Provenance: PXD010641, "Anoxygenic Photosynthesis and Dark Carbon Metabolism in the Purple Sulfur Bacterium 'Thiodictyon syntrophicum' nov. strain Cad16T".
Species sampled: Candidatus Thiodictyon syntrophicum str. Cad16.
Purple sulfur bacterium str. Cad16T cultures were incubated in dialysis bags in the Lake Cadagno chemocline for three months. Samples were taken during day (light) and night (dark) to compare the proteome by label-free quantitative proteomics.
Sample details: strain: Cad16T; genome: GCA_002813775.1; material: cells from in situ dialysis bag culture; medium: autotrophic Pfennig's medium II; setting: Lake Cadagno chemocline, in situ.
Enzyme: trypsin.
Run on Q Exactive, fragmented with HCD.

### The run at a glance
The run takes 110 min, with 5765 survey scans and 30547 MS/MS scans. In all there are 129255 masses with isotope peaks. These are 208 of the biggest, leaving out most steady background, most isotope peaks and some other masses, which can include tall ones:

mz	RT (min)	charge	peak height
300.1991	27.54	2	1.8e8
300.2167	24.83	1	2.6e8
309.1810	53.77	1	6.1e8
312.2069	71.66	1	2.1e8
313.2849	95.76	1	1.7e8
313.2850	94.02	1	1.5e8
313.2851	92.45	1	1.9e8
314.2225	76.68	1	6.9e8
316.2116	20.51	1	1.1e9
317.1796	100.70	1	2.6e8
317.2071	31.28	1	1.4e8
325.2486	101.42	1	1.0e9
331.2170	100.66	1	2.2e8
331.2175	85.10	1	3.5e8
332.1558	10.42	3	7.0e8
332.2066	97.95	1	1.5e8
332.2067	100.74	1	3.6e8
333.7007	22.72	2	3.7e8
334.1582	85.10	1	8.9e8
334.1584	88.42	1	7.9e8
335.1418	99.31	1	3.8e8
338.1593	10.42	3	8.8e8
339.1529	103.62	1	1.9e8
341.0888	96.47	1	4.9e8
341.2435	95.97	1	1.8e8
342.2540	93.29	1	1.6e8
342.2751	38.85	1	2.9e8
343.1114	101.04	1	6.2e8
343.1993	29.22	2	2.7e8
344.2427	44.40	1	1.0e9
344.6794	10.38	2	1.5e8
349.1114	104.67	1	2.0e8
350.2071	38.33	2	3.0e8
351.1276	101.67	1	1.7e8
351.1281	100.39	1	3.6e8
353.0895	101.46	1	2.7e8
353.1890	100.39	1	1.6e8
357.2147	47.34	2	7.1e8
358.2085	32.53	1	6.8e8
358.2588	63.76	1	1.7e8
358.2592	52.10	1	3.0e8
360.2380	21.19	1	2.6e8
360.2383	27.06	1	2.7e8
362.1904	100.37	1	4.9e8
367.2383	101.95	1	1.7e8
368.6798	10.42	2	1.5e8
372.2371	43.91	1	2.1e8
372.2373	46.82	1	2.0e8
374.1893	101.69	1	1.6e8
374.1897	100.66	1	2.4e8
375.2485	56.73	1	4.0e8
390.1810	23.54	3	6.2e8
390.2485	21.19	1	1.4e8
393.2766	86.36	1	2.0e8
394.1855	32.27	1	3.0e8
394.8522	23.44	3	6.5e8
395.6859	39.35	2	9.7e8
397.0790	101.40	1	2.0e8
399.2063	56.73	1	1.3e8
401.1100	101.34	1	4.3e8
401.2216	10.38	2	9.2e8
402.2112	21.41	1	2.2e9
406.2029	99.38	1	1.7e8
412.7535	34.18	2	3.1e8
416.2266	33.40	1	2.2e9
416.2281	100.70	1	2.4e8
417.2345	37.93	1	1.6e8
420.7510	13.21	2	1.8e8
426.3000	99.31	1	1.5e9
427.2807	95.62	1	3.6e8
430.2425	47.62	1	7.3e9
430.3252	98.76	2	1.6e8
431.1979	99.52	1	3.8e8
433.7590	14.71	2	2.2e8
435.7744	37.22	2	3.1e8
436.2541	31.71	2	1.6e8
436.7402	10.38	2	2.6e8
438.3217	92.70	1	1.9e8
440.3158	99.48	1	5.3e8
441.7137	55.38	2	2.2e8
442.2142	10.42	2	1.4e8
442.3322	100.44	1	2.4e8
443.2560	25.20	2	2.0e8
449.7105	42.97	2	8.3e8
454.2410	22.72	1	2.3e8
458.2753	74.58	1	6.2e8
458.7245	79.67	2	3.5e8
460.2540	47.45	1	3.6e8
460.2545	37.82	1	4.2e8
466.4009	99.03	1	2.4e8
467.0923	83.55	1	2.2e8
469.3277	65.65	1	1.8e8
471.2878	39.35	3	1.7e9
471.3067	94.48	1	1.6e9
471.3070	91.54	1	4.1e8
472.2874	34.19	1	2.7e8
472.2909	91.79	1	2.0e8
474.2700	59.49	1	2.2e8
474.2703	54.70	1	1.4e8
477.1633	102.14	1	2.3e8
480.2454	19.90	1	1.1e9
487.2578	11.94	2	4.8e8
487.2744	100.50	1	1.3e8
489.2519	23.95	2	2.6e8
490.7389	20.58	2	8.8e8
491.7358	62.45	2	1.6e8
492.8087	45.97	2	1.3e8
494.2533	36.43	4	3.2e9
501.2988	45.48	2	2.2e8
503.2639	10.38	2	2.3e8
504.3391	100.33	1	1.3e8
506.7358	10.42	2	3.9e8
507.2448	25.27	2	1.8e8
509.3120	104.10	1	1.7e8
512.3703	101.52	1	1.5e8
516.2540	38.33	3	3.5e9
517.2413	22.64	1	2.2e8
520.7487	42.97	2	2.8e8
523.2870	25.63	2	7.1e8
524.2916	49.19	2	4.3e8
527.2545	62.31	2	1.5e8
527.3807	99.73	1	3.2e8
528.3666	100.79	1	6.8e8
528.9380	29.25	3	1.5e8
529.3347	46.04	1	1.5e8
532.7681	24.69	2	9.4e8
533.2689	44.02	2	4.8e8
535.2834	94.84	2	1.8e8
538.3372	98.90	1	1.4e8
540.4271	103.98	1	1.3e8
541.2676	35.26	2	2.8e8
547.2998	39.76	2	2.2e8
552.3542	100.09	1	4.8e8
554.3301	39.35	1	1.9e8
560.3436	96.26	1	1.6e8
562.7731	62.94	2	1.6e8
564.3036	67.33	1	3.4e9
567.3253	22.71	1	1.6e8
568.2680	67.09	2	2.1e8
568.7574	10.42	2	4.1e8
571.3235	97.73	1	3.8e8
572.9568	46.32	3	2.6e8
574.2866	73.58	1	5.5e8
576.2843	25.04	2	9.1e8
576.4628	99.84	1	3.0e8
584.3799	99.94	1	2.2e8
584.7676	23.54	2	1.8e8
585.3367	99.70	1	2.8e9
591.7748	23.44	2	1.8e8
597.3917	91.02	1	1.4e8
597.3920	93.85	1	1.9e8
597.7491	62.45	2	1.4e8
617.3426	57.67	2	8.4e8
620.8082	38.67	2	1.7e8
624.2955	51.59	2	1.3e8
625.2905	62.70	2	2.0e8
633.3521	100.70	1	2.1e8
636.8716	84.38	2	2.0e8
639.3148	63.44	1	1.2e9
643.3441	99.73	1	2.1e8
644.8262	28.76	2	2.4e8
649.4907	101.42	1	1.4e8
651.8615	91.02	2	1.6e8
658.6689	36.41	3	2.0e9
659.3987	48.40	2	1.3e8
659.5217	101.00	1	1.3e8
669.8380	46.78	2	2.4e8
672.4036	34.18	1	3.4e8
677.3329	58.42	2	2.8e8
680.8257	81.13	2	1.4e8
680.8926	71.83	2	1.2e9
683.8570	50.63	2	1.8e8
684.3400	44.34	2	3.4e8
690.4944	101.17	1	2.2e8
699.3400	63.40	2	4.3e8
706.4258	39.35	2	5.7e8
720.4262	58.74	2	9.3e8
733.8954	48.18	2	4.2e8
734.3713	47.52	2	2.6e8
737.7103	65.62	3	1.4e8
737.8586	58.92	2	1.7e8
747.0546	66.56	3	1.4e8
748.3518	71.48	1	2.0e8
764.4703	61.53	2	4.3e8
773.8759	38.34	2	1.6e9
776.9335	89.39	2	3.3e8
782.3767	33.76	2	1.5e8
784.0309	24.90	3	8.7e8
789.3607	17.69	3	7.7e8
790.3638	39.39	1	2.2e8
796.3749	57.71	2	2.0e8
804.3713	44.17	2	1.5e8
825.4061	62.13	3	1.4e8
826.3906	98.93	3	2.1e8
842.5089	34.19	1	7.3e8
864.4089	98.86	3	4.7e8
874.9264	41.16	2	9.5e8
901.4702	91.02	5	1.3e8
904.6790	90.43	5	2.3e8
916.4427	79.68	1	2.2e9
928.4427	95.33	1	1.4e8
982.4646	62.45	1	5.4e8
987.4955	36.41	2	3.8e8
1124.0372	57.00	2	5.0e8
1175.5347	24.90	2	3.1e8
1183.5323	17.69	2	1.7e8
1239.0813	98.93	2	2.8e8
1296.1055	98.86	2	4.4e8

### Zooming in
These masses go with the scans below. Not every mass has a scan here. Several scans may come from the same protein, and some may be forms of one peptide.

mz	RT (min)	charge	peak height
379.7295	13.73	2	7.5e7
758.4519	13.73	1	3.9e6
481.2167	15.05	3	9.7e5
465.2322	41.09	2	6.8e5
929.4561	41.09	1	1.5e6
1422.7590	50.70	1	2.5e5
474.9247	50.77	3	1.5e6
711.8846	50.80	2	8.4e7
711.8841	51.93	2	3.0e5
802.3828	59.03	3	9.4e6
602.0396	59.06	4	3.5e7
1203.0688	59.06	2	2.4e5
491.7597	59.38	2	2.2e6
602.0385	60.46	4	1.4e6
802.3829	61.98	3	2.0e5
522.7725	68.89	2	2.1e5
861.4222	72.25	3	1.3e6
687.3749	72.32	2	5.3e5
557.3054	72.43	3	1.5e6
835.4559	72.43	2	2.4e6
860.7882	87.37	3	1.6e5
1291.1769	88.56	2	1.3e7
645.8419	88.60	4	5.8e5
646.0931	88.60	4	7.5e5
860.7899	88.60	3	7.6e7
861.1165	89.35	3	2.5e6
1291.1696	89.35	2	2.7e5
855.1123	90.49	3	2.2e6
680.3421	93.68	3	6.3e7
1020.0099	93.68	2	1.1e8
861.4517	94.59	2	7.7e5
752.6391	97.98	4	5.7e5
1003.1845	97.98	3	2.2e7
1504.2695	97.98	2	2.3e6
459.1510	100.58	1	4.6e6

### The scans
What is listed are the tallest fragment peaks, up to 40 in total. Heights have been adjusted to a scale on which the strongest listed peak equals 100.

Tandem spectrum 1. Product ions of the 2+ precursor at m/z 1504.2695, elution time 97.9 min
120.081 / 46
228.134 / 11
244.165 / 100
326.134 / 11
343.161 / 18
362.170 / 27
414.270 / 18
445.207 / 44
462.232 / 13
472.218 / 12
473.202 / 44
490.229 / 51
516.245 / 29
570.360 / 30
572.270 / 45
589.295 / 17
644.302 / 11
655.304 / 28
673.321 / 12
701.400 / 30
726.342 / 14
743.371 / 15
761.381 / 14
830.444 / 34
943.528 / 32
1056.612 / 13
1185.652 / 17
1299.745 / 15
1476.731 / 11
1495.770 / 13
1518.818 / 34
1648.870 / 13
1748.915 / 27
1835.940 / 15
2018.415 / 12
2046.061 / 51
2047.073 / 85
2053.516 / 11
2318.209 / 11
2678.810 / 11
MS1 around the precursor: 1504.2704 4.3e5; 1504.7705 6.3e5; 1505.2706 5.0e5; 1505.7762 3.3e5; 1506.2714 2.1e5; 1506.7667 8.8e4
Top hit: QVDFVTASNPLSTEGYIEIIEMGVAVPK (99%)
Peak assignments:
  120.081 Imm-F
  228.134 b2
  244.165 y2
  326.134 b3-17
  343.161 b3
  362.170 int. VDF
  414.270 y4
  462.232 a4
  472.218 b4-18
  473.202 b4-17
  490.229 b4
  570.360 y6
  572.270 b5-17
  589.295 b5
  673.321 b6-17
  701.400 y7
  743.371 b7-18
  761.381 b7
  830.444 y8
  943.528 y9
  1056.612 y10
  1185.652 y11
  1518.818 y14
  1748.915 y16
  1835.940 y17
  2046.061 y19
  2047.073 y19 isotope
  2318.209 y22

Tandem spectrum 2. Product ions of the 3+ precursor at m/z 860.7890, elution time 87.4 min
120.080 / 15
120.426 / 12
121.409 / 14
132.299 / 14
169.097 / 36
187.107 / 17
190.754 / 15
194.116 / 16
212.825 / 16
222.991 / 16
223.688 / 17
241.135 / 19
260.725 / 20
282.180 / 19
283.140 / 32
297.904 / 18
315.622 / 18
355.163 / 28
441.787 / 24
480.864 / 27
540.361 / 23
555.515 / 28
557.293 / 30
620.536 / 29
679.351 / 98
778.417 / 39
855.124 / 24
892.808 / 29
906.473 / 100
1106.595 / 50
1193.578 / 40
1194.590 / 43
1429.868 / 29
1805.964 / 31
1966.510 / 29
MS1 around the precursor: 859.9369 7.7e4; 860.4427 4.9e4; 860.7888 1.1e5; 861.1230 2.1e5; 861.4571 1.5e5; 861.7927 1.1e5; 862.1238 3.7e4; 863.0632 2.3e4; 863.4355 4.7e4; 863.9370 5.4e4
Top hit: SPTTGLPAADPANPALSIQVFNGVSR (60%)
Peak assignments:
  120.080 Imm-F
  282.180 int. LPA
  283.140 int. PAN
  355.163 int. PAAD
  557.293 b6
  679.351 y6
  778.417 y7
  906.473 y8
  1106.595 y10
  1193.578 b13
  1194.590 b13 isotope

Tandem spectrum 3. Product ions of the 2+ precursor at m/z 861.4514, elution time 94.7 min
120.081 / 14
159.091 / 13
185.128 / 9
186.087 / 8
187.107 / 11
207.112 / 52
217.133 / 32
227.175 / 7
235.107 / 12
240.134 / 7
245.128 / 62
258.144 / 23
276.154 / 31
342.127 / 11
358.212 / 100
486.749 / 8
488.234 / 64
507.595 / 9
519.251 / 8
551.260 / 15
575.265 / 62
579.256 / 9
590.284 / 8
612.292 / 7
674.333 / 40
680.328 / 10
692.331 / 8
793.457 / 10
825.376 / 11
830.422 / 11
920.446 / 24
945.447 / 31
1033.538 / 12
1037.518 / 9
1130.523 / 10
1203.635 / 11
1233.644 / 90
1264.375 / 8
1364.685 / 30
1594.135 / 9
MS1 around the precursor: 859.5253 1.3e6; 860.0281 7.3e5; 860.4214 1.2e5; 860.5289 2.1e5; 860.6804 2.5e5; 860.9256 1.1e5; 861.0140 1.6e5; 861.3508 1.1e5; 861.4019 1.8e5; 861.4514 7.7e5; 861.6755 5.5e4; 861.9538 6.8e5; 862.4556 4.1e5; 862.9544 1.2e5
Top hit: no confident match

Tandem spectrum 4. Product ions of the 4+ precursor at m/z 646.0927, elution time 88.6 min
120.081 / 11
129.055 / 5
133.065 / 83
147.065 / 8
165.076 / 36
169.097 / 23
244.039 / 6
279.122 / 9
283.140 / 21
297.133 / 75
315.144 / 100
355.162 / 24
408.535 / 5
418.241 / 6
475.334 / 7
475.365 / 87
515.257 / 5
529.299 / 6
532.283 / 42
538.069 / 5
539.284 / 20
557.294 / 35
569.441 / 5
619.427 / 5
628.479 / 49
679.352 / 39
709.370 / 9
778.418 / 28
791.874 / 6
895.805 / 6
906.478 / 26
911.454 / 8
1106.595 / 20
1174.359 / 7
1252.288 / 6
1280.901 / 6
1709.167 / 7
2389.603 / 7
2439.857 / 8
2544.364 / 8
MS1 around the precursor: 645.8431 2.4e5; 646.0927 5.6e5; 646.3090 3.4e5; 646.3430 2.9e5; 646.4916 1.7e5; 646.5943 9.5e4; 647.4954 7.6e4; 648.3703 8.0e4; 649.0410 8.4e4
Top hit: SPTTGLPAADPANPALSIQVFNGVSR picked at isotope +1 (90%)
Peak assignments:
  120.081 Imm-F
  283.140 int. PAN
  355.162 int. PAAD
  418.241 y4
  515.257 y5-17
  529.299 a6
  532.283 y5
  539.284 b6-18
  557.294 b6
  679.352 y6
  778.418 y7
  906.478 y8
  911.454 b10
  1106.595 y10

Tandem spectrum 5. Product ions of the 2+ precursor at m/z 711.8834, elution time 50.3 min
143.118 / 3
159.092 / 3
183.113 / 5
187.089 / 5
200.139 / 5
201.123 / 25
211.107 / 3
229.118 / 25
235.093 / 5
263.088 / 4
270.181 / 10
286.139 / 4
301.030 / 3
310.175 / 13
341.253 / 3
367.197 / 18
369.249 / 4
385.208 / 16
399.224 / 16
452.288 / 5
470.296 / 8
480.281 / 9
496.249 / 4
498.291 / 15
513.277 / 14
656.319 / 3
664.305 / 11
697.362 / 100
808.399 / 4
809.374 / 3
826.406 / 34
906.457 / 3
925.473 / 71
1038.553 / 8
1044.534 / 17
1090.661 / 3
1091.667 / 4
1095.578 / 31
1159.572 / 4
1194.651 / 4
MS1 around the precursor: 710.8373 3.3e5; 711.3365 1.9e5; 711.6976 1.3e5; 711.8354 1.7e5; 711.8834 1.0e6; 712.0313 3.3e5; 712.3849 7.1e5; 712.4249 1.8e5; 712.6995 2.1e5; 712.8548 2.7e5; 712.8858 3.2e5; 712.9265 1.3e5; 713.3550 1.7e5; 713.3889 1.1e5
Top hit: EVVGIVEPSPPSGR (99%)
Peak assignments:
  201.123 a2
  211.107 b2-18
  229.118 b2
  270.181 int. VGI
  310.175 b3-18
  367.197 b4-18
  369.249 int. VVGI
  385.208 b4
  399.224 int. GIVE
  470.296 a5
  480.281 b5-18
  496.249 y5-17
  498.291 b5
  513.277 y5
  697.362 y7
  808.399 y8-18
  809.374 y8-17
  826.406 y8
  925.473 y9
  1038.553 y10
  1095.578 y11
  1194.651 y12

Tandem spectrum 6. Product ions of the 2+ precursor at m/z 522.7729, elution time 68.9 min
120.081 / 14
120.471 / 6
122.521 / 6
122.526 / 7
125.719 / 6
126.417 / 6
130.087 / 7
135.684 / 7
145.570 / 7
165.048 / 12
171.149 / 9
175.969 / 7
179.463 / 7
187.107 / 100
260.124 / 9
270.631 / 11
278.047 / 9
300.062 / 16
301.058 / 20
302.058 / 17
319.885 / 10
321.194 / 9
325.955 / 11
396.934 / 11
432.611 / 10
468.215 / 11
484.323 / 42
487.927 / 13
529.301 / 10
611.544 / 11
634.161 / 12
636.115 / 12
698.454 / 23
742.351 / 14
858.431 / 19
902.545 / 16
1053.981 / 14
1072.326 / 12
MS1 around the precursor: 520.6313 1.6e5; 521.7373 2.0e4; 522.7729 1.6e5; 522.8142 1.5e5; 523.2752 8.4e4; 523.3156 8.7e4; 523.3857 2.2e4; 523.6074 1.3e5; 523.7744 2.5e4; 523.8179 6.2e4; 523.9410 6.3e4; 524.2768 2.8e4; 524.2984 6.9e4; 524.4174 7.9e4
Top hit: unidentified

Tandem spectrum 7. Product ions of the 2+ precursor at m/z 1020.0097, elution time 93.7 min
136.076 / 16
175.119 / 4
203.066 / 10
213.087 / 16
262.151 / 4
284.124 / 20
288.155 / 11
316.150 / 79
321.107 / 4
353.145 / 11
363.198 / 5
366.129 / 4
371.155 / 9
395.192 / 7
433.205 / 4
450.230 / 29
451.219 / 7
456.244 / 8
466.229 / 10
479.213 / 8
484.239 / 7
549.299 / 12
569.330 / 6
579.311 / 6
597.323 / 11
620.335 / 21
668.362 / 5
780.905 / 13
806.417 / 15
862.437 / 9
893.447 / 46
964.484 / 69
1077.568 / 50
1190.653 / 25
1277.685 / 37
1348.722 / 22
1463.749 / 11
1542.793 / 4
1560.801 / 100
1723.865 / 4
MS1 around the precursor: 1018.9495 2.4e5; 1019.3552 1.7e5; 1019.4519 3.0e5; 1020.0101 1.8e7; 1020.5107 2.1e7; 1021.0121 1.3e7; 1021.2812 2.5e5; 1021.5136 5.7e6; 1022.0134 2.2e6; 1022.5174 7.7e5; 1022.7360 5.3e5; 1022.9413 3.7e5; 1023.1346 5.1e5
Top hit: SDIYPDASLLASWAVSTSR (99%)
Peak assignments:
  136.076 Imm-Y
  175.119 y1
  203.066 b2
  213.087 int. PD
  262.151 y2
  284.124 int. PDA
  288.155 a3
  316.150 b3
  363.198 y3
  371.155 int. PDAS
  433.205 y4-17
  450.230 y4
  451.219 a4
  479.213 b4
  484.239 int. PDASL
  549.299 y5
  597.323 int. PDASLL
  620.335 y6
  780.905 y15^2
  806.417 y7
  862.437 y16^2
  893.447 y8
  964.484 y9
  1077.568 y10
  1190.653 y11
  1277.685 y12
  1348.722 y13
  1463.749 y14
  1542.793 y15-18
  1560.801 y15
  1723.865 y16

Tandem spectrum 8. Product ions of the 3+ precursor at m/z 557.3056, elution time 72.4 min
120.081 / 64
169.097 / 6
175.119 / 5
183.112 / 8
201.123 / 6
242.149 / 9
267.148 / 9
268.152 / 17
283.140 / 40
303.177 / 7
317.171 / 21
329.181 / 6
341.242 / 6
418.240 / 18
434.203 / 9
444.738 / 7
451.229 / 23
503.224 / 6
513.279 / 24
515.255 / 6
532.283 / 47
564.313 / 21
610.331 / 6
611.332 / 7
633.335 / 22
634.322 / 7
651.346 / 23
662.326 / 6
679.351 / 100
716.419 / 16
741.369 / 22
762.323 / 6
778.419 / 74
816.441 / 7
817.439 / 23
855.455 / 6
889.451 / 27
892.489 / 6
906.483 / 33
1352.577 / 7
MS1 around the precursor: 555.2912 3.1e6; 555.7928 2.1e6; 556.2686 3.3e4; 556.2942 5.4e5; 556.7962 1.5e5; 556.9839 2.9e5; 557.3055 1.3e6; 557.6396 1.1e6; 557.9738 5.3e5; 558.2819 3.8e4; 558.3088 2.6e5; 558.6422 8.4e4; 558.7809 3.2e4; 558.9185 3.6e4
Top hit: PANPALSIQVFNGVSR (99%)
Peak assignments:
  120.081 Imm-F
  169.097 b2
  175.119 y1
  183.112 int. LS-18
  201.123 int. LS
  242.149 int. IQ
  283.140 b3
  329.181 int. SIQ
  418.240 y4
  434.203 b5-17
  444.738 y8-18^2
  451.229 b5
  515.255 y5-17
  532.283 y5
  564.313 b6
  633.335 b7-18
  634.322 b7-17
  651.346 b7
  662.326 y6-17
  679.351 y6
  778.419 y7
  889.451 y8-17
  892.489 b9
  906.483 y8

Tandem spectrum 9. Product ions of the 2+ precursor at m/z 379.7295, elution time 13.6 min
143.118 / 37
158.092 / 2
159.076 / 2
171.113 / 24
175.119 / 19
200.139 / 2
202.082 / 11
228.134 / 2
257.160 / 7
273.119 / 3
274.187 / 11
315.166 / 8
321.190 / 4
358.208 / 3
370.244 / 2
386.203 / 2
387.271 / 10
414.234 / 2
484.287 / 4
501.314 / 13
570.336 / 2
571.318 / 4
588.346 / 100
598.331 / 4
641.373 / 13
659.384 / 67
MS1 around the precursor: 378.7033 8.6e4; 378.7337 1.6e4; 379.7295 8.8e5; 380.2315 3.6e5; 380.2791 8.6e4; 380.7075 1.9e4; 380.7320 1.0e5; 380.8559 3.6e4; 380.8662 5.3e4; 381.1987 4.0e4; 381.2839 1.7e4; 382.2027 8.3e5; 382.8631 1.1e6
Top hit: VASNIVR (99%)
Peak assignments:
  143.118 a2
  158.092 y1-17
  159.076 int. AS
  171.113 b2
  175.119 y1
  200.139 int. NI-28
  202.082 int. SN
  228.134 int. NI
  257.160 y2-17
  273.119 int. ASN
  274.187 y2
  315.166 int. SNI
  321.190 y6-18^2
  370.244 y3-17
  386.203 int. ASNI
  387.271 y3
  414.234 int. SNIV
  484.287 y4-17
  501.314 y4
  570.336 y5-18
  571.318 y5-17
  588.346 y5
  641.373 y6-18
  659.384 y6

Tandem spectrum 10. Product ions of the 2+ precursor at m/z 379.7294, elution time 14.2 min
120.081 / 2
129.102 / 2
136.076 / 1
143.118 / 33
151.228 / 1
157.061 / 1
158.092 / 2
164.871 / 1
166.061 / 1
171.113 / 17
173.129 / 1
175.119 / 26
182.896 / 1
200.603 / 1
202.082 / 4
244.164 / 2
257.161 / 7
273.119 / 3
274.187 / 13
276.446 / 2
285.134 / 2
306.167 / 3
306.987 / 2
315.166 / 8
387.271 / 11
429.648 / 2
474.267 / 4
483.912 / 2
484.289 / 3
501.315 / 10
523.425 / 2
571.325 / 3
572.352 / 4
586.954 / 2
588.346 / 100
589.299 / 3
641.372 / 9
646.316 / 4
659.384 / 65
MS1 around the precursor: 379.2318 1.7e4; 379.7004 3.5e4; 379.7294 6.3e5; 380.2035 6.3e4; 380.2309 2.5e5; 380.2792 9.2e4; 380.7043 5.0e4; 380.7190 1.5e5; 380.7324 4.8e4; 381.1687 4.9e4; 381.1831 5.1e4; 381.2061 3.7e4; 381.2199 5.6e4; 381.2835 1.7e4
Same precursor as scan 9. Shared peaks include scan 9's b2, y1, y2, y3, y4, y5 and y6.
Top hit: VASNIVR (99%)
Peak assignments:
  143.118 a2
  158.092 y1-17
  171.113 b2
  175.119 y1
  202.082 int. SN
  257.161 y2-17
  273.119 int. ASN
  274.187 y2
  315.166 int. SNI
  387.271 y3
  484.289 y4-17
  501.315 y4
  571.325 y5-17
  588.346 y5
  641.372 y6-18
  659.384 y6

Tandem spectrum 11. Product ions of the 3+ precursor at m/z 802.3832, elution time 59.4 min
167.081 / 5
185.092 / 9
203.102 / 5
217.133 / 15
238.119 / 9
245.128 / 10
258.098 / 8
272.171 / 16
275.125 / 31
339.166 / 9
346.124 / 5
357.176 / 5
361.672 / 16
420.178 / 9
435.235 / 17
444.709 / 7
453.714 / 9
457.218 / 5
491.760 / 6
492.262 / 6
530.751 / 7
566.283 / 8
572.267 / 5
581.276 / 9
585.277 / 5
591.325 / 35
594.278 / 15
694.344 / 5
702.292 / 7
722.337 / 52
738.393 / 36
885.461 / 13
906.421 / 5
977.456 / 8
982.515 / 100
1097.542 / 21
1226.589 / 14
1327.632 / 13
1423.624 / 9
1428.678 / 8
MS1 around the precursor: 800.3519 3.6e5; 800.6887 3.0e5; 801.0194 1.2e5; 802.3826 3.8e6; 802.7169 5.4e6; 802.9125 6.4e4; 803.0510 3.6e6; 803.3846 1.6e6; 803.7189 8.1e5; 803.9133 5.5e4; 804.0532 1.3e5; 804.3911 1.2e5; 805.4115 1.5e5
Top hit: HHYGVQPSATTEDPFFGVYPR (99%)
Peak assignments:
  167.081 int. PS-18
  185.092 int. PS
  203.102 int. TT
  217.133 int. PF-28
  245.128 int. PF
  272.171 y2
  275.125 b2
  346.124 int. TED
  357.176 int. PSAT
  361.672 b6^2
  420.178 b3-18
  435.235 y3
  444.709 b8-18^2
  453.714 b8^2
  457.218 int. HYGV
  491.760 y8^2
  492.262 y8^2 isotope
  530.751 b10-18^2
  566.283 a5
  581.276 b11-18^2
  591.325 y5
  594.278 b5
  694.344 a6
  722.337 b6
  738.393 y6
  885.461 y7
  906.421 b8
  977.456 b9
  982.515 y8
  1097.542 y9
  1226.589 y10
  1327.632 y11
  1423.624 b13
  1428.678 y12

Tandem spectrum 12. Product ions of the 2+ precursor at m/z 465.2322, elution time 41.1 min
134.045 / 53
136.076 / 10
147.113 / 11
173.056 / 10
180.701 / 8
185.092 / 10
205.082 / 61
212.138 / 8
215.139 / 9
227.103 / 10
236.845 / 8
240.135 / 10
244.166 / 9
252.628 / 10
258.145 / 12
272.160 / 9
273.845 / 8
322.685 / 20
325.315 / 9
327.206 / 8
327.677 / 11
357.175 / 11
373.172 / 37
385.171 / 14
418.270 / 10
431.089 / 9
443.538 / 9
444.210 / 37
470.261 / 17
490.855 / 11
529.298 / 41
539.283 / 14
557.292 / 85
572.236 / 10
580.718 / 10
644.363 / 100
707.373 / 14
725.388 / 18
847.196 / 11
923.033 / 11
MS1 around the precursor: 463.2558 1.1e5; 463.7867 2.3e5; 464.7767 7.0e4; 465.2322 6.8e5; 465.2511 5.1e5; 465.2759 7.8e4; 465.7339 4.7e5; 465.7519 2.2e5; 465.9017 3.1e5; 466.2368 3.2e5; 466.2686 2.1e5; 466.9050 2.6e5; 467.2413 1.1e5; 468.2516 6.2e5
Top hit: SPTTGLPAAD (99%)
Peak assignments:
  134.045 y1
  185.092 b2
  205.082 y2
  240.135 int. PAA
  258.145 a3
  272.160 int. TGL
  357.175 int. PTTG
  373.172 y4
  444.210 b5
  470.261 int. PTTGL
  529.298 a6
  539.283 b6-18
  557.292 b6
  707.373 b8-18
  725.388 b8

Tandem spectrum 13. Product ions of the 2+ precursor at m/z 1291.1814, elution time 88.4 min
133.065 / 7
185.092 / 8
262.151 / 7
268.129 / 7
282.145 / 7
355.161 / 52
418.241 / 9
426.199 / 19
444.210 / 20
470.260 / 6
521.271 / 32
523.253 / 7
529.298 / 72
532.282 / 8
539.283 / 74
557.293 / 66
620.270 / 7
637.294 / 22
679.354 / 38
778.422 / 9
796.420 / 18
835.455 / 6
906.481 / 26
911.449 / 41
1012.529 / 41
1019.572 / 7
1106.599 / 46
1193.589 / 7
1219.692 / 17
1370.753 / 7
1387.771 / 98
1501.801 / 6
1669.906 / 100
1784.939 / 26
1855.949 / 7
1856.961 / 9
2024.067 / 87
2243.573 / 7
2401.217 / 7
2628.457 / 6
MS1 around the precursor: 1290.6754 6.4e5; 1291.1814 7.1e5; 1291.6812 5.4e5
Top hit: SPTTGLPAADPANPALSIQVFNGVSR picked at isotope +1 (99%)
Peak assignments:
  185.092 b2
  262.151 y2
  268.129 b3-18
  355.161 int. PAAD
  418.241 y4
  426.199 b5-18
  444.210 b5
  470.260 int. PTTGL
  523.253 int. PAADPA
  529.298 a6
  532.282 y5
  539.283 b6-18
  557.293 b6
  679.354 y6
  778.422 y7
  796.420 b9
  835.455 y16^2
  906.481 y8
  911.449 b10
  1012.529 y20^2
  1019.572 y9
  1106.599 y10
  1193.589 b13
  1370.753 y13-17
  1387.771 y13
  1501.801 y14
  1669.906 y16
  1784.939 y17
  2024.067 y20

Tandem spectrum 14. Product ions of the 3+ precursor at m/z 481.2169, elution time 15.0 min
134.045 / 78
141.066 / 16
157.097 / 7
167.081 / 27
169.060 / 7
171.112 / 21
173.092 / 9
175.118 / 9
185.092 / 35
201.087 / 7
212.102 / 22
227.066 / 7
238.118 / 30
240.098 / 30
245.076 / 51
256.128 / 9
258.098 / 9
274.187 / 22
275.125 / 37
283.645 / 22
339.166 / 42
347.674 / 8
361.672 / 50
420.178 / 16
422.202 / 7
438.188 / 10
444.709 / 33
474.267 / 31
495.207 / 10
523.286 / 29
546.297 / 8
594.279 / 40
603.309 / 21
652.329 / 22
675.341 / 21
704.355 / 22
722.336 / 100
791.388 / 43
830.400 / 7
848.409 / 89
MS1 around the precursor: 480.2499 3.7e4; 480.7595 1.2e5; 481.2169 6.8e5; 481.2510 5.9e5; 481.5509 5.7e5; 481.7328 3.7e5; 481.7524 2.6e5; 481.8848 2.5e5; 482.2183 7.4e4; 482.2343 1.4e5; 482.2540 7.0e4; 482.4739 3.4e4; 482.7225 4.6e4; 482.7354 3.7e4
Against scan 11, this peptide measures about 963.50 Da lighter. Recurring here: that scan's b2, b5, b6 and b6^2. Shifted by that mass: scan 11's y9 to 134.045 (y1 here).
Top hit: HHYGVQPSATTED (99%)
Peak assignments:
  134.045 y1
  238.118 int. PSA-18
  245.076 y2-18
  256.128 int. PSA
  275.125 b2
  361.672 b6^2
  420.178 b3-18
  438.188 b3
  444.709 b8-18^2
  495.207 b4
  594.279 b5
  722.336 b6

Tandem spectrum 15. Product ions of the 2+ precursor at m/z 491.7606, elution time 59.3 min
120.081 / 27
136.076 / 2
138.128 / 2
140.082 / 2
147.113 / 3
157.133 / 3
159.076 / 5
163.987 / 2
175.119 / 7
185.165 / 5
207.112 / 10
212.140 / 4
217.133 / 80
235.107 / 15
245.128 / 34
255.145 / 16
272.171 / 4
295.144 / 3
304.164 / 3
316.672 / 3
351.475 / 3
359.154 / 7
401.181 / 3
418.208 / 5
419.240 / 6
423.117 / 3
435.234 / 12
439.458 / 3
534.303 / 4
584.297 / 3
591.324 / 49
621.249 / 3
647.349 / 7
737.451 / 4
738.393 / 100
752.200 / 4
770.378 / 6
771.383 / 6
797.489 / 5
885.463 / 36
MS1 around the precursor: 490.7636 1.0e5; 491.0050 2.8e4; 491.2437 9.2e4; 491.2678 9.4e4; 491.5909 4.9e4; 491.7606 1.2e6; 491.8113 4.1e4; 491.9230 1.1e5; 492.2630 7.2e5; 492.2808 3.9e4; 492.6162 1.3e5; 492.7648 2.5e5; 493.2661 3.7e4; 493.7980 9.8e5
Against scan 11, this peptide measures about 1422.62 Da lighter. Shared peaks include that scan's y2, y3, y5, y6 and y7.
Top hit: PFFGVYPR (99%)
Peak assignments:
  120.081 Imm-F
  136.076 Imm-Y
  175.119 y1
  217.133 a2
  245.128 b2
  255.145 y2-17
  272.171 y2
  295.144 int. FF
  304.164 int. FGV
  418.208 y3-17
  435.234 y3
  534.303 y4
  591.324 y5
  738.393 y6
  885.463 y7

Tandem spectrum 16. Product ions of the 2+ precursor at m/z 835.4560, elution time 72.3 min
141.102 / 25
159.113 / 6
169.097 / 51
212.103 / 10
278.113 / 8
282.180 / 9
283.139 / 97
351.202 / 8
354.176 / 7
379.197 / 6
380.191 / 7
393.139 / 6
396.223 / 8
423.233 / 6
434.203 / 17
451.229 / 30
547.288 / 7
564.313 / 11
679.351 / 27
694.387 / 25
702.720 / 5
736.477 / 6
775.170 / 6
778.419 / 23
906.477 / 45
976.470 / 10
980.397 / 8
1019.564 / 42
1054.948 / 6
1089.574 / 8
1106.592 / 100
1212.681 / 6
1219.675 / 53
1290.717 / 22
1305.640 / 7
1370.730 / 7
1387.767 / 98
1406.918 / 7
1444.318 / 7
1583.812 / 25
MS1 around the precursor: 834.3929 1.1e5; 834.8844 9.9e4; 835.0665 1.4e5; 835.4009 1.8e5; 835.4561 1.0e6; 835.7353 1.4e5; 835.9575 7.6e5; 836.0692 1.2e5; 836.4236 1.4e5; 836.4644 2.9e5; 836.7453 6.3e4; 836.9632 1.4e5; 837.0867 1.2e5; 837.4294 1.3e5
The same neutral mass as scan 8, in a different charge state and at about the same time. Recurring here: that scan's b2, b3, b5, b6, y6, y7 and y8.
Top hit: PANPALSIQVFNGVSR (99%)
Peak assignments:
  141.102 a2
  169.097 b2
  212.103 int. NP
  282.180 int. PAL
  283.139 b3
  354.176 int. ANPA
  380.191 b4
  396.223 int. NPAL
  423.233 a5
  434.203 b5-17
  451.229 b5
  547.288 b6-17
  564.313 b6
  679.351 y6
  694.387 y13^2
  778.419 y7
  906.477 y8
  1019.564 y9
  1089.574 y10-17
  1106.592 y10
  1219.675 y11
  1290.717 y12
  1370.730 y13-17
  1387.767 y13

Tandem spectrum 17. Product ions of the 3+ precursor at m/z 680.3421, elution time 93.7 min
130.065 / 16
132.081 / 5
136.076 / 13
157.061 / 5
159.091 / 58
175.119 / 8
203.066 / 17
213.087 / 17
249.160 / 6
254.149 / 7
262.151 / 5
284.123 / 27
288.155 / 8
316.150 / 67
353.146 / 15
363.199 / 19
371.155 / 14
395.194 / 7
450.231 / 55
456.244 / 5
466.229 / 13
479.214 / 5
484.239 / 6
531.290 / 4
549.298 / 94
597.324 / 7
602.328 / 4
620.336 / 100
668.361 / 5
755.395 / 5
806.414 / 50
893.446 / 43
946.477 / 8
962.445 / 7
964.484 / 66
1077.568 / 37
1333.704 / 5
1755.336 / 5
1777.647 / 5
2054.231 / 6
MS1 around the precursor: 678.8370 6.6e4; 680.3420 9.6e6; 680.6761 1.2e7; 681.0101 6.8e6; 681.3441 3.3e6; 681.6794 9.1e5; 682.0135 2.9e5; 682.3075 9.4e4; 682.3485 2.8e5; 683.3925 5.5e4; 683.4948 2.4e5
Same neutral mass as scan 7, at another charge and at about the same time. Shared peaks include that scan's y3, y4, y5, y6, y7, y8, y9 and y10.
Top hit: SDIYPDASLLASWAVSTSR (99%)
Peak assignments:
  136.076 Imm-Y
  159.091 Imm-W
  175.119 y1
  203.066 b2
  213.087 int. PD
  262.151 y2
  284.123 int. PDA
  288.155 a3
  316.150 b3
  363.199 y3
  371.155 int. PDAS
  395.194 y7-17^2
  450.231 y4
  479.214 b4
  484.239 int. PDASL
  531.290 y5-18
  549.298 y5
  597.324 int. PDASLL
  602.328 y6-18
  620.336 y6
  806.414 y7
  893.446 y8
  946.477 y9-18
  962.445 b9
  964.484 y9
  1077.568 y10

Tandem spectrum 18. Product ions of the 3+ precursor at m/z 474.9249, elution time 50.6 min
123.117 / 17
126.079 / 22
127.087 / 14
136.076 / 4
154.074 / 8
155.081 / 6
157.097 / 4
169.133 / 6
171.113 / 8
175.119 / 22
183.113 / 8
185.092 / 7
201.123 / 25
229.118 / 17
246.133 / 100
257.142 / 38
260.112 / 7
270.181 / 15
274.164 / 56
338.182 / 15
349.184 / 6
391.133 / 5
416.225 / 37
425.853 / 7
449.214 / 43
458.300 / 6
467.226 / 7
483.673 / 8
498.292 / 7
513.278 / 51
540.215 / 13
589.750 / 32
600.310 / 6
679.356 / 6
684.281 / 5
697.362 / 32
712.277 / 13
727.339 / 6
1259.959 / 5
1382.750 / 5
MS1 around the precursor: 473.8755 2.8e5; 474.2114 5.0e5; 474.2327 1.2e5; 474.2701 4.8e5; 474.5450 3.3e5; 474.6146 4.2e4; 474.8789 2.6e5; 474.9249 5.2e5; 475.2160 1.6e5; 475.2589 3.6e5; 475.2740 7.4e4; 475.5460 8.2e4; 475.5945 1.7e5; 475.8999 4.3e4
Same neutral mass as scan 5, in a different charge state and at about the same time. Shared peaks include that scan's b2, b5, y5 and y7.
Top hit: EVVGIVEPSPPSGR (99%)
Peak assignments:
  175.119 y1
  201.123 a2
  229.118 b2
  257.142 y5^2
  270.181 int. VGI
  349.184 y7^2
  416.225 y4
  498.292 b5
  513.278 y5
  600.310 y6
  679.356 y7-18
  697.362 y7

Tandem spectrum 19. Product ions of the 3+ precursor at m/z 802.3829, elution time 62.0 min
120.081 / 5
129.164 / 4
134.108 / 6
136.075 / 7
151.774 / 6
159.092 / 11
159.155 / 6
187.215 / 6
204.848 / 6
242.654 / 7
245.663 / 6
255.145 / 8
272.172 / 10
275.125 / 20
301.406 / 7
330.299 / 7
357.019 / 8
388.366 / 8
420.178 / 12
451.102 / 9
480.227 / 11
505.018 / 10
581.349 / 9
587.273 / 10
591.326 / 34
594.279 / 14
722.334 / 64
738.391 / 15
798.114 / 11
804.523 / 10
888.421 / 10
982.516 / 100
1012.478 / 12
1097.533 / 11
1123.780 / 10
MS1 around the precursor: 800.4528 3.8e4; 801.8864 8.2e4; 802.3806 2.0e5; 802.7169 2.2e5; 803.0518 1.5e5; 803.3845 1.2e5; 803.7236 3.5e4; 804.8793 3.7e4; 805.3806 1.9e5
The same precursor as scan 11, but 3 min later. Recurring here: scan 11's b2, b5, b6, y2, y5, y6, y8 and y9.
Top hit: HHYGVQPSATTEDPFFGVYPR (90%)
Peak assignments:
  120.081 Imm-F
  136.075 Imm-Y
  255.145 y2-17
  272.172 y2
  275.125 b2
  420.178 b3-18
  480.227 b9-18^2
  591.326 y5
  594.279 b5
  722.334 b6
  738.391 y6
  982.516 y8
  1097.533 y9

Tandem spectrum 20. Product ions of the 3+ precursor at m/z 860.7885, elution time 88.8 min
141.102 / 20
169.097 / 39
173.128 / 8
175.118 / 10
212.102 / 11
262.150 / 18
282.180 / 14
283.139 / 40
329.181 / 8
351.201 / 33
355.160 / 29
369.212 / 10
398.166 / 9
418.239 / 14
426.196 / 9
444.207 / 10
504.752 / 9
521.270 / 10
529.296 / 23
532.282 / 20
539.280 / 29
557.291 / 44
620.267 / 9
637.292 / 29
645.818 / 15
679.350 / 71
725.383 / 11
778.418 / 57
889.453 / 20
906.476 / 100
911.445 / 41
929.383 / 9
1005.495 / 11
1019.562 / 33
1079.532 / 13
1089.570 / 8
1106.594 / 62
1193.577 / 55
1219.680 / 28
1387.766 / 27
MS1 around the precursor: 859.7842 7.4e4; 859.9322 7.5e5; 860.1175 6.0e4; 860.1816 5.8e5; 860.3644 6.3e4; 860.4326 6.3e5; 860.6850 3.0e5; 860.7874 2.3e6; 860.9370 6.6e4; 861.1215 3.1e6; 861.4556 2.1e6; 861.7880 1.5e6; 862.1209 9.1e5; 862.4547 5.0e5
Relative to scan 16, the neutral mass is about 910.45 Da heavier. The peaks in common include scan 16's y6, y7, y8, y9, y10, y11 and y13. Moved by the same mass: that scan's b2 to 1079.532 (b12 here), b3 to 1193.577 (b13 here).
Top hit: SPTTGLPAADPANPALSIQVFNGVSR (99%)
Peak assignments:
  141.102 int. PA-28
  169.097 int. PA
  175.118 y1
  212.102 int. NP
  262.150 y2
  282.180 int. LPA
  283.139 int. PAN
  329.181 int. SIQ
  355.160 int. PAAD
  369.212 int. TGLP
  398.166 int. DPAN
  418.239 y4
  426.196 b5-18
  444.207 b5
  529.296 a6
  532.282 y5
  539.280 b6-18
  557.291 b6
  679.350 y6
  725.383 b8
  778.418 y7
  889.453 y8-17
  906.476 y8
  911.445 b10
  1019.562 y9
  1079.532 b12
  1089.570 y10-17
  1106.594 y10
  1193.577 b13
  1219.680 y11
  1387.766 y13

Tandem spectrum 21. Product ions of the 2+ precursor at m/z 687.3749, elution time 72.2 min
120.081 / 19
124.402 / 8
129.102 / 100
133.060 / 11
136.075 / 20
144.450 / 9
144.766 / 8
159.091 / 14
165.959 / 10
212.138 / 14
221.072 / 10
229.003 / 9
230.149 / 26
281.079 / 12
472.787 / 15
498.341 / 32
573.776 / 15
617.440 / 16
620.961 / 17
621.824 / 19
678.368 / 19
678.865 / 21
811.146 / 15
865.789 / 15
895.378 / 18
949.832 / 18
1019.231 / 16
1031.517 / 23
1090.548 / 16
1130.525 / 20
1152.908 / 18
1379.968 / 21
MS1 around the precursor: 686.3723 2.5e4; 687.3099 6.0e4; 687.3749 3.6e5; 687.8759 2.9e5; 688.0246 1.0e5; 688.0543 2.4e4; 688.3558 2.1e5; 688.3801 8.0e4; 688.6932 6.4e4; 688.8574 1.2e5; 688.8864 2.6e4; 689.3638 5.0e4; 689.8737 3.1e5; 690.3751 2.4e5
Top hit: not identified

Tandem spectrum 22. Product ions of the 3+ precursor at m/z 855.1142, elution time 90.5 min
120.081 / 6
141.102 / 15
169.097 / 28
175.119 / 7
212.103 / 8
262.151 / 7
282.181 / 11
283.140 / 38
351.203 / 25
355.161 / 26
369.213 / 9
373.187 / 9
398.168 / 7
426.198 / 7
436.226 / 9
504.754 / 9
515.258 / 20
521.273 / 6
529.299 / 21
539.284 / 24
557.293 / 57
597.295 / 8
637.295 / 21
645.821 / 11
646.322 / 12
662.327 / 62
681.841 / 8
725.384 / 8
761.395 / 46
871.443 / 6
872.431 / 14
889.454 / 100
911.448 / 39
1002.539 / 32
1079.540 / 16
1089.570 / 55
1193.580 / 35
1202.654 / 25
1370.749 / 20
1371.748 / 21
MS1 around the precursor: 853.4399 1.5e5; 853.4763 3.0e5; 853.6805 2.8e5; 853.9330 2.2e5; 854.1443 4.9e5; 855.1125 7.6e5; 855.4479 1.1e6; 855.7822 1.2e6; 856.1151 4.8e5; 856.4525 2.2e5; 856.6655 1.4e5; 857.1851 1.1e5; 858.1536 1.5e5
Against scan 20, the neutral mass is about 17.02 Da lighter. Shared peaks include that scan's b6, b8, b10, b12, b13, y1 and y2. Moved by the same mass: that scan's y5 to 515.258, y6 to 662.327, y7 to 761.395, y8 to 889.454, y9 to 1002.539.
Top hit: SPTTGLPAADPANPALSIQVFN(-nh3)GVSR (70%)
Peak assignments:
  120.081 Imm-F
  141.102 int. PA-28
  169.097 int. PA
  175.119 y1
  212.103 int. NP
  262.151 y2
  282.181 int. LPA
  283.140 int. PAN
  355.161 int. PAAD
  369.213 int. TGLP
  398.168 int. DPAN
  426.198 b5-18
  436.226 y8-18^2
  515.258 y5
  529.299 a6
  539.284 b6-18
  557.293 b6
  662.327 y6
  725.384 b8
  761.395 y7
  871.443 y8-18
  872.431 y8-17
  889.454 y8
  911.448 b10
  1002.539 y9
  1079.540 b12
  1089.570 y10
  1193.580 b13
  1202.654 y11
  1370.749 y13
  1371.748 y13 isotope

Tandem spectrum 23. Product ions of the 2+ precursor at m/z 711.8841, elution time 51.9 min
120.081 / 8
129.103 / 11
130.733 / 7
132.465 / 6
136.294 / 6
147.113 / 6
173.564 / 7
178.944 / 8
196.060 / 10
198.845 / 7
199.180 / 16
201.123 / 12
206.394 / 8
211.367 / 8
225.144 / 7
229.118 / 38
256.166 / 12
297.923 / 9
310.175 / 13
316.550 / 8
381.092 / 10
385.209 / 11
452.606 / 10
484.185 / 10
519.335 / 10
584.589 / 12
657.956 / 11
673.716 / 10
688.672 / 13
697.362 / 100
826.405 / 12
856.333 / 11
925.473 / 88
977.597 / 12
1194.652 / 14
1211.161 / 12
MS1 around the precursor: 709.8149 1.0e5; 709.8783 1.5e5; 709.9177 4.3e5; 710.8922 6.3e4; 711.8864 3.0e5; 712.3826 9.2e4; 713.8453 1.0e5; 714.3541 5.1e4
The same precursor as scan 5, but 2 min later. Shared peaks include that scan's b2, b4, y7, y8, y9 and y12.
Top hit: EVVGIVEPSPPSGR (90%)
Peak assignments:
  201.123 a2
  229.118 b2
  256.166 int. VVG
  310.175 b3-18
  385.209 b4
  697.362 y7
  826.405 y8
  925.473 y9
  1194.652 y12

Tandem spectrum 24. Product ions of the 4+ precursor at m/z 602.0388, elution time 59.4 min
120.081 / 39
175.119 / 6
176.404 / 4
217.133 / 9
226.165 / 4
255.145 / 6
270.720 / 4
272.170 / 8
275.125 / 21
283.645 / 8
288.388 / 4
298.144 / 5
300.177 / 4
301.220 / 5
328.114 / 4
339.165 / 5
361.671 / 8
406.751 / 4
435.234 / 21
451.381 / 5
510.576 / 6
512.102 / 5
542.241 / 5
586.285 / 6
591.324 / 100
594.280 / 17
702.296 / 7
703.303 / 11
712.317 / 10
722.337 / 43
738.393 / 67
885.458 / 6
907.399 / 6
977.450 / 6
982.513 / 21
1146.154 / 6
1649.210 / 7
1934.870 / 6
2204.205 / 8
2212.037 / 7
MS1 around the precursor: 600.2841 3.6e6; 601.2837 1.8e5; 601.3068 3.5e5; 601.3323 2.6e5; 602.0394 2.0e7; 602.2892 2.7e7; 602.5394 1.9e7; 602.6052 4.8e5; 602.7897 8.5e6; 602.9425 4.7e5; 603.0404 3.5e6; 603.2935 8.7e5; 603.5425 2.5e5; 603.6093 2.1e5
The same neutral mass as scan 19, in a different charge state, but 3 min earlier. Shared peaks include scan 19's b2, b5, b6, y2, y5, y6 and y8.
Top hit: HHYGVQPSATTEDPFFGVYPR (99%)
Peak assignments:
  120.081 Imm-F
  175.119 y1
  255.145 y2-17
  272.170 y2
  275.125 b2
  361.671 b6^2
  435.234 y3
  591.324 y5
  594.280 b5
  703.303 b13-18^2
  712.317 b13^2
  722.337 b6
  738.393 y6
  885.458 y7
  977.450 b9
  982.513 y8

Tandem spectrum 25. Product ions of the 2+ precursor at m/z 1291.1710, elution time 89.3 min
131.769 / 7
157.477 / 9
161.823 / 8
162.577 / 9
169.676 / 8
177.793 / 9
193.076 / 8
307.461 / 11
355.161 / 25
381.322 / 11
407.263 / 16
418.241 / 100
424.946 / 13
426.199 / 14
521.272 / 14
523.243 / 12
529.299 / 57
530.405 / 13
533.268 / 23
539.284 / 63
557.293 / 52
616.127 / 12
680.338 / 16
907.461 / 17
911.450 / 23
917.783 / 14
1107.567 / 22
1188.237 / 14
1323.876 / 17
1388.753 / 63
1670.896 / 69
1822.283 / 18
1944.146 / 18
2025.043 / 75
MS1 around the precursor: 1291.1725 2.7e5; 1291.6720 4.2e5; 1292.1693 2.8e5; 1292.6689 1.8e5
Compared with scan 20, this peptide measures about 0.98 Da heavier. The peaks in common include that scan's b6, b10 and y4. Shifted by that mass: scan 20's y5 to 533.268, y6 to 680.338, y8 to 907.461, y10 to 1107.567, y13 to 1388.753.
Top hit: SPTTGLPAADPANPALSIQVFN(deam)GVSR (90%)
Peak assignments:
  355.161 int. PAAD
  418.241 y4
  426.199 b5-18
  529.299 a6
  533.268 y5
  539.284 b6-18
  557.293 b6
  680.338 y6
  907.461 y8
  911.450 b10
  1107.567 y10
  1388.753 y13
  1670.896 y16
  2025.043 y20

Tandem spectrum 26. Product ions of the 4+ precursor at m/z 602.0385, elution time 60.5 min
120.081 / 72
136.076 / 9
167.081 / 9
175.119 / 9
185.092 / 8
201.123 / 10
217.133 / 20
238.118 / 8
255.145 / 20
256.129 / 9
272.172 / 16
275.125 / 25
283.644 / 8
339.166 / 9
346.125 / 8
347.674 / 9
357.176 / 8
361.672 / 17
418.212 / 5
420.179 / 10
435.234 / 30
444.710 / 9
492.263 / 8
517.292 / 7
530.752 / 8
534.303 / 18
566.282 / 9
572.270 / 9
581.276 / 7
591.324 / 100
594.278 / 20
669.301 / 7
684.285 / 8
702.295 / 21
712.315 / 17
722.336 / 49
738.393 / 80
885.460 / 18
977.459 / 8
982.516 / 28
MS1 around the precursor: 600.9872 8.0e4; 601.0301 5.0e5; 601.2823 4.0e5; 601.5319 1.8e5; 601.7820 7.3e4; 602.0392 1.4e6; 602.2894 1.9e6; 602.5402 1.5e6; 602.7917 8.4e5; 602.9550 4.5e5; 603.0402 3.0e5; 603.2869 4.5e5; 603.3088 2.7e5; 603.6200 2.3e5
Same precursor as scan 24. Shared peaks include that scan's b13^2, y1, y2, y3, y5, y6, y7 and y8.
Top hit: HHYGVQPSATTEDPFFGVYPR (99%)
Peak assignments:
  120.081 Imm-F
  136.076 Imm-Y
  167.081 int. PS-18
  175.119 y1
  185.092 int. PS
  238.118 int. PSA-18
  255.145 y2-17
  256.129 int. PSA
  272.172 y2
  275.125 b2
  346.125 int. TED
  357.176 int. PSAT
  361.672 b6^2
  418.212 y3-17
  420.179 b3-18
  435.234 y3
  444.710 b8-18^2
  530.752 b10-18^2
  534.303 y4
  566.282 a5
  581.276 b11-18^2
  591.324 y5
  594.278 b5
  712.315 b13^2
  722.336 b6
  738.393 y6
  885.460 y7
  977.459 b9
  982.516 y8

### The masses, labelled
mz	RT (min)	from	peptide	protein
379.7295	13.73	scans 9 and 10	VASNIVR	Uncharacterized protein (A0A2K8UG91)
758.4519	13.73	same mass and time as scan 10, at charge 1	VASNIVR	Uncharacterized protein (A0A2K8UG91)
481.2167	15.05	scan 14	HHYGVQPSATTED	Uncharacterized protein (A0A2K8UG91)
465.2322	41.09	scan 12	SPTTGLPAAD	Uncharacterized protein (A0A2K8UG91)
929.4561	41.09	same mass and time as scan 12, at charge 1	SPTTGLPAAD	Uncharacterized protein (A0A2K8UG91)
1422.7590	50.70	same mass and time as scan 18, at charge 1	EVVGIVEPSPPSGR	Uncharacterized protein (A0A2K8UG91)
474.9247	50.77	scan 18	EVVGIVEPSPPSGR	Uncharacterized protein (A0A2K8UG91)
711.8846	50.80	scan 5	EVVGIVEPSPPSGR	Uncharacterized protein (A0A2K8UG91)
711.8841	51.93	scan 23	EVVGIVEPSPPSGR	Uncharacterized protein (A0A2K8UG91)
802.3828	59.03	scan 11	HHYGVQPSATTEDPFFGVYPR	Uncharacterized protein (A0A2K8UG91)
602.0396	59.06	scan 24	HHYGVQPSATTEDPFFGVYPR	Uncharacterized protein (A0A2K8UG91)
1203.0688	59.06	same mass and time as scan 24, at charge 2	HHYGVQPSATTEDPFFGVYPR	Uncharacterized protein (A0A2K8UG91)
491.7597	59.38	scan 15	PFFGVYPR	Uncharacterized protein (A0A2K8UG91)
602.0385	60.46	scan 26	HHYGVQPSATTEDPFFGVYPR	Uncharacterized protein (A0A2K8UG91)
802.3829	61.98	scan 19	HHYGVQPSATTEDPFFGVYPR	Uncharacterized protein (A0A2K8UG91)
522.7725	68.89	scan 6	not assigned	-
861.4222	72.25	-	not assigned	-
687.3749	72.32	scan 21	not assigned	-
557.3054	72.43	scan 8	PANPALSIQVFNGVSR	Uncharacterized protein (A0A2K8UG91)
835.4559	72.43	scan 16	PANPALSIQVFNGVSR	Uncharacterized protein (A0A2K8UG91)
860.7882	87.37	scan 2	SPTTGLPAADPANPALSIQVFNGVSR (uncertain)	Uncharacterized protein (A0A2K8UG91), if the peptide is right
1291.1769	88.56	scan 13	SPTTGLPAADPANPALSIQVFNGVSR picked at isotope +1	Uncharacterized protein (A0A2K8UG91)
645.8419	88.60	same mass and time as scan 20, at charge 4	SPTTGLPAADPANPALSIQVFNGVSR	Uncharacterized protein (A0A2K8UG91)
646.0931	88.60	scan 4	SPTTGLPAADPANPALSIQVFNGVSR picked at isotope +1	Uncharacterized protein (A0A2K8UG91)
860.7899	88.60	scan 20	SPTTGLPAADPANPALSIQVFNGVSR	Uncharacterized protein (A0A2K8UG91)
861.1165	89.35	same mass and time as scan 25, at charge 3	SPTTGLPAADPANPALSIQVFN(deam)GVSR	Uncharacterized protein (A0A2K8UG91)
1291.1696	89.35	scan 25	SPTTGLPAADPANPALSIQVFN(deam)GVSR	Uncharacterized protein (A0A2K8UG91)
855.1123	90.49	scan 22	SPTTGLPAADPANPALSIQVFN(-nh3)GVSR (uncertain)	Uncharacterized protein (A0A2K8UG91), if the peptide is right
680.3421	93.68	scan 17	SDIYPDASLLASWAVSTSR	Uncharacterized protein (A0A2K8UG91)
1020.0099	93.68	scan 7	SDIYPDASLLASWAVSTSR	Uncharacterized protein (A0A2K8UG91)
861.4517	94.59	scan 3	not assigned	-
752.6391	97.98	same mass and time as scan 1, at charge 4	QVDFVTASNPLSTEGYIEIIEMGVAVPK	Uncharacterized protein (A0A2K8UG91)
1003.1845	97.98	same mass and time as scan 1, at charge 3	QVDFVTASNPLSTEGYIEIIEMGVAVPK	Uncharacterized protein (A0A2K8UG91)
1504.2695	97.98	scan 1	QVDFVTASNPLSTEGYIEIIEMGVAVPK	Uncharacterized protein (A0A2K8UG91)
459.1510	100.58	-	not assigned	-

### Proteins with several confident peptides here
- Scans 1, 4, 5, 7, 8, 9, 10, 11, 12, 13, 14, 15, 16, 17, 18, 19, 20, 23, 24, 25 and 26: 10 peptides of Uncharacterized protein (THSYN_28855, A0A2K8UG91, Candidatus Thiodictyon). These scans cover residues 131-177, 254-260, 318-343, 394-414 and 445-458 of its 553 residues. Scans 2 and 22 may belong here too.